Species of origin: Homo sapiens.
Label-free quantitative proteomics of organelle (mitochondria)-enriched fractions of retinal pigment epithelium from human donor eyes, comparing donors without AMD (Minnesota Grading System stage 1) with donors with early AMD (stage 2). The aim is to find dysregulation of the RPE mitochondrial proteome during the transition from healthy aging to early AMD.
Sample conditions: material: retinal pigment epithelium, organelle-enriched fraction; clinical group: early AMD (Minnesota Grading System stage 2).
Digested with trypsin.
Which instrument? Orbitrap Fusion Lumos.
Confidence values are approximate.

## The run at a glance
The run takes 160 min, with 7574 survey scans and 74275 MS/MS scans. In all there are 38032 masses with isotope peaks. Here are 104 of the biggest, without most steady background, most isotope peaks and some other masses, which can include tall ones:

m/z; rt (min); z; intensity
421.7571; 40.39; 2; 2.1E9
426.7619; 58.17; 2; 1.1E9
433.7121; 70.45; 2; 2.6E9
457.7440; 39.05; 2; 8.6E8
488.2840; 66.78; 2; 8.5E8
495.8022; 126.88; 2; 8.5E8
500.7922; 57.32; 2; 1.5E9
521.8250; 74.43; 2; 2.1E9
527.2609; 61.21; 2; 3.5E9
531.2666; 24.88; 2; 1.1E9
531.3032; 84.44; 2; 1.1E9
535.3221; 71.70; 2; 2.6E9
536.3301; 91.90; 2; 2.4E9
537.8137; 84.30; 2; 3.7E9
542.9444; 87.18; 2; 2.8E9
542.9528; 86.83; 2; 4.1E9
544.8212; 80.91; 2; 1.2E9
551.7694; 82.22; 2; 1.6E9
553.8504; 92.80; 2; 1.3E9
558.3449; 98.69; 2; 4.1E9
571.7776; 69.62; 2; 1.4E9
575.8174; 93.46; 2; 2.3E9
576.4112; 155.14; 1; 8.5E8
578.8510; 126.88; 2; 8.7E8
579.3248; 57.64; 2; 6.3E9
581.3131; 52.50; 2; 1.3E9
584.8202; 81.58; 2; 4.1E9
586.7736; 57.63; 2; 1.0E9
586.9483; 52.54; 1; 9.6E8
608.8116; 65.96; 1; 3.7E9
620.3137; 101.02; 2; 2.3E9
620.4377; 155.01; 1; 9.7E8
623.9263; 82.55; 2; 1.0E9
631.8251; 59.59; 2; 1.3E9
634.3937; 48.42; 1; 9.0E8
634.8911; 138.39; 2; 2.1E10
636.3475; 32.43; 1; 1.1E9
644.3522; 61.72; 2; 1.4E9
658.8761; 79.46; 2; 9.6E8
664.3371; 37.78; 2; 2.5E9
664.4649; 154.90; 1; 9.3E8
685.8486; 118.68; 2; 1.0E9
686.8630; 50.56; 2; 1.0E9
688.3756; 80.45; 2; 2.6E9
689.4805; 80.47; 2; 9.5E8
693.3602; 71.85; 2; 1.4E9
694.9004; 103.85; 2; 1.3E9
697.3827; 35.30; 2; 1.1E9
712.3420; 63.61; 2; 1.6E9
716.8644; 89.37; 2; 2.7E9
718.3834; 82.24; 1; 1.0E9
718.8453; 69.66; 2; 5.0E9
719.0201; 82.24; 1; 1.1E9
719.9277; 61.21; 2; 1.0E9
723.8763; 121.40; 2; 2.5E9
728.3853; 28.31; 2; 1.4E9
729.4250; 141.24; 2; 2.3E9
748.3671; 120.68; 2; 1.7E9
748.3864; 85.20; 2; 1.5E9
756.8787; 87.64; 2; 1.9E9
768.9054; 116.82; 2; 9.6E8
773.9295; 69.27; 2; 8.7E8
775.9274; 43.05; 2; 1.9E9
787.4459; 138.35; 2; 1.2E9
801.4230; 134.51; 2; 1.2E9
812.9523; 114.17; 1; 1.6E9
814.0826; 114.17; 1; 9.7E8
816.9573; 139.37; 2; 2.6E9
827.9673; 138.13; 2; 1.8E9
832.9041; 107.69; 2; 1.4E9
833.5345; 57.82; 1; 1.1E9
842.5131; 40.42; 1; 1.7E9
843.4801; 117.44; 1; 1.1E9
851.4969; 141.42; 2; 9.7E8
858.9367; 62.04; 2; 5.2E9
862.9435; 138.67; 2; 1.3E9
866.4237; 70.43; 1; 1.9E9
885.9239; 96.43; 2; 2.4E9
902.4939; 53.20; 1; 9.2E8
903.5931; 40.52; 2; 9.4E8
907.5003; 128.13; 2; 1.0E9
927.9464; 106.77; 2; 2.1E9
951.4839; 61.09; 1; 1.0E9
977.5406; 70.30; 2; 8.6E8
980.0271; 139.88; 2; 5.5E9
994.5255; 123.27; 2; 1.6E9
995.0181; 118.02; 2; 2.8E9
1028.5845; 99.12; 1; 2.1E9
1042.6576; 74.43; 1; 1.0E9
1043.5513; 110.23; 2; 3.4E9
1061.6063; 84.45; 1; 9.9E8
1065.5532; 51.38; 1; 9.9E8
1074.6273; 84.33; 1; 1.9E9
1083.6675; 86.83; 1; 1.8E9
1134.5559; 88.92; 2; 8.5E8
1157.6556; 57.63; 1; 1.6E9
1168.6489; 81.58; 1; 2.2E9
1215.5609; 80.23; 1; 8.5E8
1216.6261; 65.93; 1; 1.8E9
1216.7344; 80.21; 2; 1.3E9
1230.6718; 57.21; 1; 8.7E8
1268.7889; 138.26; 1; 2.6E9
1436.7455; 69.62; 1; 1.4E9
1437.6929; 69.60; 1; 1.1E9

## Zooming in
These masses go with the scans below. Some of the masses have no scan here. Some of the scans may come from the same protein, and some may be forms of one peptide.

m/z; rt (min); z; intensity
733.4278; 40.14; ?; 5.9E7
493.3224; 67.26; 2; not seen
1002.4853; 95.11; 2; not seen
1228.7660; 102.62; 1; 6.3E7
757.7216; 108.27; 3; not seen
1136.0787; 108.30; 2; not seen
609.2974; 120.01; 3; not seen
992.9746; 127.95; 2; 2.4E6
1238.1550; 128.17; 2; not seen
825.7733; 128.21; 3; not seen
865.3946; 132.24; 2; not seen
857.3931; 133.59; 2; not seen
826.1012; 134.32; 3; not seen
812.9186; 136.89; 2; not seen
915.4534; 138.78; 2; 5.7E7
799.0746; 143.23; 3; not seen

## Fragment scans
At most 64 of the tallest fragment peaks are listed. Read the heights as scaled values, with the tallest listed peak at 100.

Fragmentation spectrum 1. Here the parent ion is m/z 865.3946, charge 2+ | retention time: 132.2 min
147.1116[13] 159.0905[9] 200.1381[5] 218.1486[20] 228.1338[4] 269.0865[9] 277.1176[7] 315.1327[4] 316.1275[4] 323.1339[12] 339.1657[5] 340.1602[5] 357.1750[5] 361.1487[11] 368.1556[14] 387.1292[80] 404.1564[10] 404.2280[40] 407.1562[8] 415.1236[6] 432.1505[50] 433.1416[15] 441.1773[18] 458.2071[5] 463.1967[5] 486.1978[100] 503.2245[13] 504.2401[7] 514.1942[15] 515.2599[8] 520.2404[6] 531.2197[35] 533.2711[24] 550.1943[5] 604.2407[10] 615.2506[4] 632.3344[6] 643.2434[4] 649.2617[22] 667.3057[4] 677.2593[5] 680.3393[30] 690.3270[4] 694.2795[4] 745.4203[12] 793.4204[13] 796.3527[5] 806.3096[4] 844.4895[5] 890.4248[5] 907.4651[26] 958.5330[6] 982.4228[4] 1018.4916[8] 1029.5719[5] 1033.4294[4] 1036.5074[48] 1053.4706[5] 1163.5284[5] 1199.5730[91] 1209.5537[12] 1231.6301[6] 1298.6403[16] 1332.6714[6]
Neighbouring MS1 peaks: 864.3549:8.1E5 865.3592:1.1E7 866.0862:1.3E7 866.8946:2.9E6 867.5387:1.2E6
Marked peaks:
147.1116 y1
218.1486 y2
404.2280 y3
533.2711 y4
680.3393 y5
793.4204 y6
907.4651 y7
1036.5074 y8
1199.5730 y9
1298.6403 y10
432.1505 b4
531.2197 b5
694.2795 b6
200.1381 y2-H2O
515.2599 y4-H2O
1018.4916 y8-H2O
415.1236 b4-NH3
514.1942 b5-NH3
677.2593 b6-NH3
1033.4294 b9-NH3
404.1564 a4
503.2245 a5
228.1338 internal NL
269.0865 internal D[-18.0106]GN
277.1176 internal FE
316.1275 internal EW
339.1657 internal ENL-H2O
357.1750 internal ENL
368.1556 internal D[-18.0106]GNV
407.1562 internal YEN
463.1967 internal FEW
520.2404 internal YENL
159.0905 immonium W
First choice: YD[-18.0106]GNVYENLFEWAK
Probability correct: 0.85
From: Peroxisomal acyl-coenzyme A oxidase 1 (ACOX1, Q15067)

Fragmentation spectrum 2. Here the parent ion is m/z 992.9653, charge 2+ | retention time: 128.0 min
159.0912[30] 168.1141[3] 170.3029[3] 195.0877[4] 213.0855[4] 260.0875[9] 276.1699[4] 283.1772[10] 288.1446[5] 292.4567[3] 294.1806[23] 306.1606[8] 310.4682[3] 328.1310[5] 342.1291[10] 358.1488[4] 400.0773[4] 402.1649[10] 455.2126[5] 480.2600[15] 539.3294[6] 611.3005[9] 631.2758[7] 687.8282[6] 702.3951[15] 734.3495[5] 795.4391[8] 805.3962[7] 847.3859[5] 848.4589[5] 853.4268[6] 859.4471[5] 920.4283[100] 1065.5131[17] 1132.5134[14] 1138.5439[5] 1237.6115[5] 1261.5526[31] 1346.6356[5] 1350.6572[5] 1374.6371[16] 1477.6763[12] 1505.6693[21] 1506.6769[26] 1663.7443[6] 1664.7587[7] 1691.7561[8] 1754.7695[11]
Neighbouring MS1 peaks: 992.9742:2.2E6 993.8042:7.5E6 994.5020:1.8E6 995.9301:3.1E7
Marked peaks:
294.1806 y2
480.2600 y3
611.3005 y4
853.4268 y6
1065.5131 y8
288.1446 b2
805.3962 b7
920.4283 b8
1132.5134 b10
1261.5526 b11
631.2758 b11(2+)
1374.6371 b12
687.8282 b12(2+)
1505.6693 b13
1691.7561 b14
276.1699 y2-H2O
1346.6356 y11-H2O
1477.6763 a13
213.0855 internal DP
342.1291 internal PDE
455.2126 internal PDEI
159.0912 immonium W
1506.6769 b13 iso1
First choice: MREFGIADPDEIMWFK
Probability correct: 0.99
From: Peroxisomal acyl-coenzyme A oxidase 1 (ACOX1, Q15067)

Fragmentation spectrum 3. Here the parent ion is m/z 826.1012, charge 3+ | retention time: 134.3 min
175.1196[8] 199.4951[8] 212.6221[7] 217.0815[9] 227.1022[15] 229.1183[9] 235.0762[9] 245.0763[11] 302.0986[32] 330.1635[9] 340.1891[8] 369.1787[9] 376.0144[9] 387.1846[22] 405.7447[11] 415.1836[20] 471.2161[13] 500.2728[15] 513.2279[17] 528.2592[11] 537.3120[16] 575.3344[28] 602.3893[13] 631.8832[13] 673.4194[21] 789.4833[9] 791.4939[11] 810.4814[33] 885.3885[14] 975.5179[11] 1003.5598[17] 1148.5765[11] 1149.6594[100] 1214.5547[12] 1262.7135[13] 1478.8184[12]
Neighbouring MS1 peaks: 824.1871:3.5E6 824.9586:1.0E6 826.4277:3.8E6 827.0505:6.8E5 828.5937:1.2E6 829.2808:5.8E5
Marked peaks:
602.3893 y6
673.4194 y7
810.4814 y8
405.7447 y8(2+)
1149.6594 y11
575.3344 y11(2+)
631.8832 y12(2+)
1478.8184 y14
229.1183 b2
415.1836 b4
528.2592 b5
885.3885 b9
1214.5547 b12
330.1635 a3
387.1846 a4
500.2728 a5
217.0815 internal SE
227.1022 internal PE
245.0763 internal N[+0.9840]E
302.0986 internal N[+0.9840]EG
340.1891 internal ELP
First choice: IN[+0.9840]EGIGQGDLSELPELHALTAGLK
Probability correct: 0.85
From: Peroxisomal acyl-coenzyme A oxidase 1 (ACOX1, Q15067)

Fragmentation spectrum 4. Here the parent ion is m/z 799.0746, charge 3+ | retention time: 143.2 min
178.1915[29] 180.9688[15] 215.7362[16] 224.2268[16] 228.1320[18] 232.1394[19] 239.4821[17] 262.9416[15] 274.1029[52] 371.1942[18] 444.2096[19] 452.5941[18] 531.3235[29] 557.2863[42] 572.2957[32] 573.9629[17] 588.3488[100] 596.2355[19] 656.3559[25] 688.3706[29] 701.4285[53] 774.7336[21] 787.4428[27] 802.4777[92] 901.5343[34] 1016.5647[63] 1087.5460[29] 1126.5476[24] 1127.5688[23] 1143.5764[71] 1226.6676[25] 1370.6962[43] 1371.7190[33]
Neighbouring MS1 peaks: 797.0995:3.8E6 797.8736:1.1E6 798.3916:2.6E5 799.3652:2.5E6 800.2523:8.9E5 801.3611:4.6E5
Marked peaks:
232.1394 y2
531.3235 y5
588.3488 y6
701.4285 y7
802.4777 y8
901.5343 y9
1016.5647 y10
274.1029 b3
444.2096 b5
557.2863 b6
656.3559 b7
First choice: SDAVALVDAFDFQDVTLGSVLGR
Probability correct: 0.99
From: Peroxisomal acyl-coenzyme A oxidase 1 (ACOX1, Q15067)

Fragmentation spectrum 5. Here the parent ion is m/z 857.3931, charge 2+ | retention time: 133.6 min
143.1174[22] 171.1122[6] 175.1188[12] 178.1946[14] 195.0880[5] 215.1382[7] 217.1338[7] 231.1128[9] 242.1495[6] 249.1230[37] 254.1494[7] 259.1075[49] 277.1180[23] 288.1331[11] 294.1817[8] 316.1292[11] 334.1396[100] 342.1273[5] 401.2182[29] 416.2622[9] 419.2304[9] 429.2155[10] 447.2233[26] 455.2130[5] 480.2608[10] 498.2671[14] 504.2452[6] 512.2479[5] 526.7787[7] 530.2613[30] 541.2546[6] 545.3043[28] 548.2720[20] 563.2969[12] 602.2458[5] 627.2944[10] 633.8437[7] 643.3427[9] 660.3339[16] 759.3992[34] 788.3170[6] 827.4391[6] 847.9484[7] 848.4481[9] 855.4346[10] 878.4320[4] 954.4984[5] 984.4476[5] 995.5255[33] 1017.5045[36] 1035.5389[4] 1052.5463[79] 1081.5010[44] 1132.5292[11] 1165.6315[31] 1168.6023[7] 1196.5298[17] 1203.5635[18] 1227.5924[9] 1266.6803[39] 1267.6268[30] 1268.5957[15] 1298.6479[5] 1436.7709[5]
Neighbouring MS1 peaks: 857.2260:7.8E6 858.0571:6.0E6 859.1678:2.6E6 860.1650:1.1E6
Marked peaks:
294.1817 y2
480.2608 y3
627.2944 y4
984.4476 y7
1081.5010 y8
541.2546 y8(2+)
1196.5298 y9
277.1180 b2
334.1396 b3
447.2233 b4
563.2969 y4-CH4SO
1017.5045 y8-CH4SO
1132.5292 y9-CH4SO
1203.5635 y10-CH4SO
259.1075 b2-H2O
316.1292 b3-H2O
429.2155 b4-H2O
249.1230 a2
419.2304 a4
242.1495 internal GIA
342.1273 internal PDE
455.2130 internal PDEI
602.2458 internal PDEIM[+15.9949]
First choice: EFGIADPDEIM[+15.9949]WFK
Probability correct: 0.99
From: Peroxisomal acyl-coenzyme A oxidase 1 (ACOX1, Q15067)

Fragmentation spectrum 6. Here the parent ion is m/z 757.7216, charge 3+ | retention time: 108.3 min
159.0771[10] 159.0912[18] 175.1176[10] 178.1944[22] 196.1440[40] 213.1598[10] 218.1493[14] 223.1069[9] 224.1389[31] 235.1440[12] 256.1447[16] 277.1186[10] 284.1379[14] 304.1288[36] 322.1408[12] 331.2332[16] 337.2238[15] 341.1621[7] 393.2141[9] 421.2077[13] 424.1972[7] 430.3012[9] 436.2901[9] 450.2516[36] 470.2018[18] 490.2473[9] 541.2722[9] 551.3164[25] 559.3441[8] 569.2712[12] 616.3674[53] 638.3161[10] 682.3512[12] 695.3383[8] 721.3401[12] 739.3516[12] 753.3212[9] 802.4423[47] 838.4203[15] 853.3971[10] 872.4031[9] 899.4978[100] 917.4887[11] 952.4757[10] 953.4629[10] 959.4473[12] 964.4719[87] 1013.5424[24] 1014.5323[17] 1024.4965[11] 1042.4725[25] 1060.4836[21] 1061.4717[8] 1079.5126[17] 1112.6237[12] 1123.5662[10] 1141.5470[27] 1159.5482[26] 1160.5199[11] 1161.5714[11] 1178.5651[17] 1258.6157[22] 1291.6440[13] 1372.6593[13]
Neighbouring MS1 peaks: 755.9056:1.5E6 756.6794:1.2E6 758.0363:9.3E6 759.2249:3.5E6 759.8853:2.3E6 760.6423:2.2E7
Marked peaks:
218.1493 y2
331.2332 y3
430.3012 y4
559.3441 y5
616.3674 y6
802.4423 y7
899.4978 y8
450.2516 y8(2+)
1013.5424 y9
159.0771 b2
322.1408 b3
421.2077 b4
872.4031 b8
959.4473 b9
1060.4836 b10
1159.5482 b11
1258.6157 b12
1372.6593 b13
393.2141 y7-NH3(2+)
304.1288 b3-H2O
1042.4725 b10-H2O
1141.5470 b11-H2O
213.1598 internal VL
256.1447 internal PW-CO
284.1379 internal PW
341.1621 internal PWG
470.2018 internal PWGE
569.2712 internal PWGEV
682.3512 internal PWGEVL
159.0912 immonium W
First choice: ASYVAWGHSTVVNPWGEVLAK
Probability correct: 0.99
From: Omega-amidase NIT2 (NIT2, Q9NQR4)

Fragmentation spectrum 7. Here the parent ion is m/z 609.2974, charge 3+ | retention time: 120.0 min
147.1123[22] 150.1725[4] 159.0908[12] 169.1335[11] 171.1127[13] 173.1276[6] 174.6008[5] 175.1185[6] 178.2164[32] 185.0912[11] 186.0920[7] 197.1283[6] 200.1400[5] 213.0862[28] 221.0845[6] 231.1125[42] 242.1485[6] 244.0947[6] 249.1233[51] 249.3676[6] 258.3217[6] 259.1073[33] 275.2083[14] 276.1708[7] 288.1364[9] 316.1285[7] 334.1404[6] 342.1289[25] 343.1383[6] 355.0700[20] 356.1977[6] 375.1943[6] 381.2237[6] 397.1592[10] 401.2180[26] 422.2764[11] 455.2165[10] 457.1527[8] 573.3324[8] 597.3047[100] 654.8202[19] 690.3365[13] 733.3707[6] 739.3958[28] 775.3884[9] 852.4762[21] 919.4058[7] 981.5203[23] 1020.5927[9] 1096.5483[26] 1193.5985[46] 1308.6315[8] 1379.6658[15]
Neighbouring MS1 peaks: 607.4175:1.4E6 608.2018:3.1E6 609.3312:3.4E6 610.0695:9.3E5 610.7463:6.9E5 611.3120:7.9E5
Compared with scan 5, the neutral mass is about 112.10 Da heavier. Shared peaks include scan 5's b3. Moved by the same mass, divided by the ion's charge: that scan's y4 to 739.3958 (y5 here), y7 to 1096.5483 (y8 here), y8 to 1193.5985 (y9 here), y8(2+) to 597.3047 (y9(2+) here), y9 to 1308.6315 (y10 here).
Marked peaks:
147.1123 y1
275.2083 y2
422.2764 y3
739.3958 y5
852.4762 y6
981.5203 y7
1096.5483 y8
1193.5985 y9
597.3047 y9(2+)
1308.6315 y10
654.8202 y10(2+)
1379.6658 y11
690.3365 y11(2+)
775.3884 y13(2+)
334.1404 b3
259.1073 b2-H2O
316.1285 b3-H2O
249.1233 a2
171.1127 internal GI
185.0912 internal DP-CO
213.0862 internal DP
242.1485 internal GIA
276.1708 internal FK
342.1289 internal PDE
455.2165 internal PDEI
457.1527 internal DPDE
159.0908 immonium W
First choice: EFGIADPDEIMWFKK
Probability correct: 0.99
From: Peroxisomal acyl-coenzyme A oxidase 1 (ACOX1, Q15067)

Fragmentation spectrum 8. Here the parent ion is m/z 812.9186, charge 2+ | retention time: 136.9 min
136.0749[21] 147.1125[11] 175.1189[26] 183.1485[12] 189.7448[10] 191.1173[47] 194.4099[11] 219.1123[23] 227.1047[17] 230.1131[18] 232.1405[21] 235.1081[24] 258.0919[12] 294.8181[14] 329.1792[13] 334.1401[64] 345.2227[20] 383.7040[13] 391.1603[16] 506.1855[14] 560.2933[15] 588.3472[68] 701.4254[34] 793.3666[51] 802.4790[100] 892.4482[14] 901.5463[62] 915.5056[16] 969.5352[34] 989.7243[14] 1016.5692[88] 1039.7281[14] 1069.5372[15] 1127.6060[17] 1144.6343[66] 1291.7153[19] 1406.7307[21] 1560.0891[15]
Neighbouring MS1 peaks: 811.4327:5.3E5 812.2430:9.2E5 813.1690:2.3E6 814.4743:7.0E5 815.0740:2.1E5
Against scan 4, this peptide measures about 770.38 Da lighter. Shared peaks include scan 4's y2, y6, y7, y8, y9 and y10.
Marked peaks:
175.1189 y1
232.1405 y2
345.2227 y3
588.3472 y6
701.4254 y7
802.4790 y8
901.5463 y9
1016.5692 y10
1144.6343 y11
1406.7307 y13
219.1123 b2
334.1401 b3
1127.6060 y11-NH3
191.1173 a2
391.1603 internal DFQ
506.1855 internal DFQD
First choice: AFDFQDVTLGSVLGR
Probability correct: 0.99
From: Peroxisomal acyl-coenzyme A oxidase 1 (ACOX1, Q15067)

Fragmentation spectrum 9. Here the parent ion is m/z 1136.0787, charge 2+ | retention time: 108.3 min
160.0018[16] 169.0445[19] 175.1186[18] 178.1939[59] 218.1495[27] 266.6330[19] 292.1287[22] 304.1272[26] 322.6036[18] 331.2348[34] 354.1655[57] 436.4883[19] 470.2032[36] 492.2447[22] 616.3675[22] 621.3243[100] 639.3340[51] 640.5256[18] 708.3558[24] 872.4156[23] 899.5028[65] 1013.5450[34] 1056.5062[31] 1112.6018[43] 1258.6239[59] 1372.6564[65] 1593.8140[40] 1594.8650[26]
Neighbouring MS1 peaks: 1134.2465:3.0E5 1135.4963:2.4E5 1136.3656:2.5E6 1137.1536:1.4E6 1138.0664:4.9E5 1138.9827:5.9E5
The same neutral mass as scan 6, in a different charge state and at about the same time. Shared peaks include scan 6's b8, b12, b13, y2, y3, y6, y8 and y9.
Marked peaks:
218.1495 y2
331.2348 y3
616.3675 y6
899.5028 y8
1013.5450 y9
1112.6018 y10
1593.8140 y15
492.2447 b5
872.4156 b8
1258.6239 b12
1372.6564 b13
304.1272 b3-H2O
470.2032 internal PWGE
First choice: ASYVAWGHSTVVNPWGEVLAK
Probability correct: 0.90
From: Omega-amidase NIT2 (NIT2, Q9NQR4)

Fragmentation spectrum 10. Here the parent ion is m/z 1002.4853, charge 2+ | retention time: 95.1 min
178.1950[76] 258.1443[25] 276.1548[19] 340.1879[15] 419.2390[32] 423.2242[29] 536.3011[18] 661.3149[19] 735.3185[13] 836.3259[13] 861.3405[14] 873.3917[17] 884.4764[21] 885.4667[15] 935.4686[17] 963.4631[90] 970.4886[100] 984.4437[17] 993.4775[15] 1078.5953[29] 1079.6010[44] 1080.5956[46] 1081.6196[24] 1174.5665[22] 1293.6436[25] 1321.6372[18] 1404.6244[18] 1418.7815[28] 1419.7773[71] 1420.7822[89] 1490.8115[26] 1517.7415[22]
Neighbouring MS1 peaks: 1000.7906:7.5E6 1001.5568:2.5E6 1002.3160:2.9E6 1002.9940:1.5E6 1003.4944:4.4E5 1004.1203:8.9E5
Marked peaks:
276.1548 y2
423.2242 y3
536.3011 y4
419.2390 b3
963.4631 b9
1174.5665 b11
1321.6372 b12
661.3149 b12(2+)
258.1443 y2-H2O
1517.7415 b14-CH4SO
935.4686 a9
970.4886 precursor-CH4SO(2+)
993.4775 precursor-H2O(2+)
First choice: YVRPGGGFEPNFM[+15.9949]LFEK
Probability correct: 0.90
From: Glutathione peroxidase 1 (GPX1, P07203)

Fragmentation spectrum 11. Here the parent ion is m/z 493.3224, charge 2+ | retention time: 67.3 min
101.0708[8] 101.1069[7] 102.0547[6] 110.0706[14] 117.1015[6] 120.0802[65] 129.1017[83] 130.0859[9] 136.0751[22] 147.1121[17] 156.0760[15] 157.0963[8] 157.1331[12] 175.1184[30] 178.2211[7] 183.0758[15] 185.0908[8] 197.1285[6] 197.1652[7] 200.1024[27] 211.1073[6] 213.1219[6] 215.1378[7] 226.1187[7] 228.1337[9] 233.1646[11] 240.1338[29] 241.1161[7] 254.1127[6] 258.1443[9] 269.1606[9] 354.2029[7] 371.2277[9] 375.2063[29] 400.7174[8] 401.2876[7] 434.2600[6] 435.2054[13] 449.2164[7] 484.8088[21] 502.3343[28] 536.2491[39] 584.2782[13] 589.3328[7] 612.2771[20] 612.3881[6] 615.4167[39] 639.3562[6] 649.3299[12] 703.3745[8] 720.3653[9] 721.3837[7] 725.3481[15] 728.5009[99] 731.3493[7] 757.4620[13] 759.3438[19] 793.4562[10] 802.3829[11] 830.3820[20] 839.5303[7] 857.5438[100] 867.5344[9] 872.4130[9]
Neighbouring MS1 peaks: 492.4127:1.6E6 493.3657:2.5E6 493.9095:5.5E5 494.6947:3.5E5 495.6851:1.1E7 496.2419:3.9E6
Marked peaks:
175.1184 y1
401.2876 y3
502.3343 y4
615.4167 y5
728.5009 y6
857.5438 y7
258.1443 b2
371.2277 b3
839.5303 y7-H2O
240.1338 b2-H2O
241.1161 b2-NH3
354.2029 b3-NH3
101.1069 a1
484.8088 precursor-NH3(2+)
102.0547 immonium E
First choice: KELLTLIR
Probability correct: 0.99
From: Peroxisomal acyl-coenzyme A oxidase 1 (ACOX1, Q15067)

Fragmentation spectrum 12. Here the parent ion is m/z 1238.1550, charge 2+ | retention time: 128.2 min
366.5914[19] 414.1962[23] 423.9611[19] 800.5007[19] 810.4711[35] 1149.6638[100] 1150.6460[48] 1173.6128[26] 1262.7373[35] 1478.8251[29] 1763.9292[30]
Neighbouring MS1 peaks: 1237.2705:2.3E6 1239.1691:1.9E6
Relative to scan 3, this peptide measures about 0.99 Da lighter. Shared peaks include that scan's y8, y11 and y14. Shifted by that mass: scan 3's b4 to 414.1962.
Marked peaks:
810.4711 y8
1149.6638 y11
1262.7373 y12
1478.8251 y14
1763.9292 y17
414.1962 b4
First choice: INEGIGQGDLSELPELHALTAGLK
Probability correct: 0.90
From: Peroxisomal acyl-coenzyme A oxidase 1 (ACOX1, Q15067)

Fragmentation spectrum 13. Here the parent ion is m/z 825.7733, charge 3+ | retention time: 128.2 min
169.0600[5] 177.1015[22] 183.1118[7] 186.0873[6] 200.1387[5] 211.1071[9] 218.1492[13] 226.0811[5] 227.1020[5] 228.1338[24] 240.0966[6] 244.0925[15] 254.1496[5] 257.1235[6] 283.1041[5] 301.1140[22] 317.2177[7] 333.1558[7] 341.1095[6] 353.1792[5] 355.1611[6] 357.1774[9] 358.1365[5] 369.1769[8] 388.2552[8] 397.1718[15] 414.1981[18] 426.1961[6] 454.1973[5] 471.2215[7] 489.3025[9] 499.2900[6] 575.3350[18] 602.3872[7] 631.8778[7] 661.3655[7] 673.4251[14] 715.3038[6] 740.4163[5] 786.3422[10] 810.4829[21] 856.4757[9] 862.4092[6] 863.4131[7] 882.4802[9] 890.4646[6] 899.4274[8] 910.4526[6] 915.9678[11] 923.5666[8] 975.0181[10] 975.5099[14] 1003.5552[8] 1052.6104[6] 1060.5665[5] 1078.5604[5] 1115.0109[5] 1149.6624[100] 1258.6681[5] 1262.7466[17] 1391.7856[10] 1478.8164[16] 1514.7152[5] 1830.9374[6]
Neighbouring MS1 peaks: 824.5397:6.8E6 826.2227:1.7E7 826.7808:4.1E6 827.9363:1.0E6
Same neutral mass as scan 12, in a different charge state and at about the same time. The peaks in common include scan 12's b4, y8, y11, y12 and y14.
Marked peaks:
317.2177 y3
388.2552 y4
489.3025 y5
602.3872 y6
673.4251 y7
810.4829 y8
923.5666 y9
1052.6104 y10
1149.6624 y11
575.3350 y11(2+)
1262.7466 y12
631.8778 y12(2+)
1391.7856 y13
1478.8164 y14
882.4802 y17(2+)
975.0181 y19(2+)
228.1338 b2
357.1774 b3
414.1981 b4
211.1071 b2-NH3
397.1718 b4-NH3
200.1387 a2
186.0873 internal GQ
226.0811 internal NE-H2O
227.1020 internal PE
244.0925 internal NE
283.1041 internal NEG-H2O
301.1140 internal NEG
358.1365 internal GQGD
661.3655 internal PELHAL
First choice: INEGIGQGDLSELPELHALTAGLK
Probability correct: 0.99
From: Peroxisomal acyl-coenzyme A oxidase 1 (ACOX1, Q15067)

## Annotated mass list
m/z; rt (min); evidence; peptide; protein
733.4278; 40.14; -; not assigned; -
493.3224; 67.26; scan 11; KELLTLIR; ACOX1
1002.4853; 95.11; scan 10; YVRPGGGFEPNFM[+15.9949]LFEK; GPX1
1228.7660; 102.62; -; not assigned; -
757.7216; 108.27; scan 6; ASYVAWGHSTVVNPWGEVLAK; NIT2
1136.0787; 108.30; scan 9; ASYVAWGHSTVVNPWGEVLAK; NIT2
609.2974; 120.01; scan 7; EFGIADPDEIMWFKK; ACOX1
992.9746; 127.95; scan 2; MREFGIADPDEIMWFK; ACOX1
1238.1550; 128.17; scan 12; INEGIGQGDLSELPELHALTAGLK; ACOX1
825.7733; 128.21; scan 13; INEGIGQGDLSELPELHALTAGLK; ACOX1
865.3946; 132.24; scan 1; YD[-18.0106]GNVYENLFEWAK; ACOX1
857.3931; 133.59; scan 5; EFGIADPDEIM[+15.9949]WFK; ACOX1
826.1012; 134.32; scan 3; IN[+0.9840]EGIGQGDLSELPELHALTAGLK; ACOX1
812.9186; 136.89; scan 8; AFDFQDVTLGSVLGR; ACOX1
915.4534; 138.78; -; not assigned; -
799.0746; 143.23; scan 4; SDAVALVDAFDFQDVTLGSVLGR; ACOX1

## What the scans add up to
- Scans 1, 2, 3, 4, 5, 7, 8, 11, 12 and 13: 8 peptides of Peroxisomal acyl-coenzyme A oxidase 1 (ACOX1, Q15067). These scans cover residues 74-90, 355-378 and 593-637 of its 660 residues.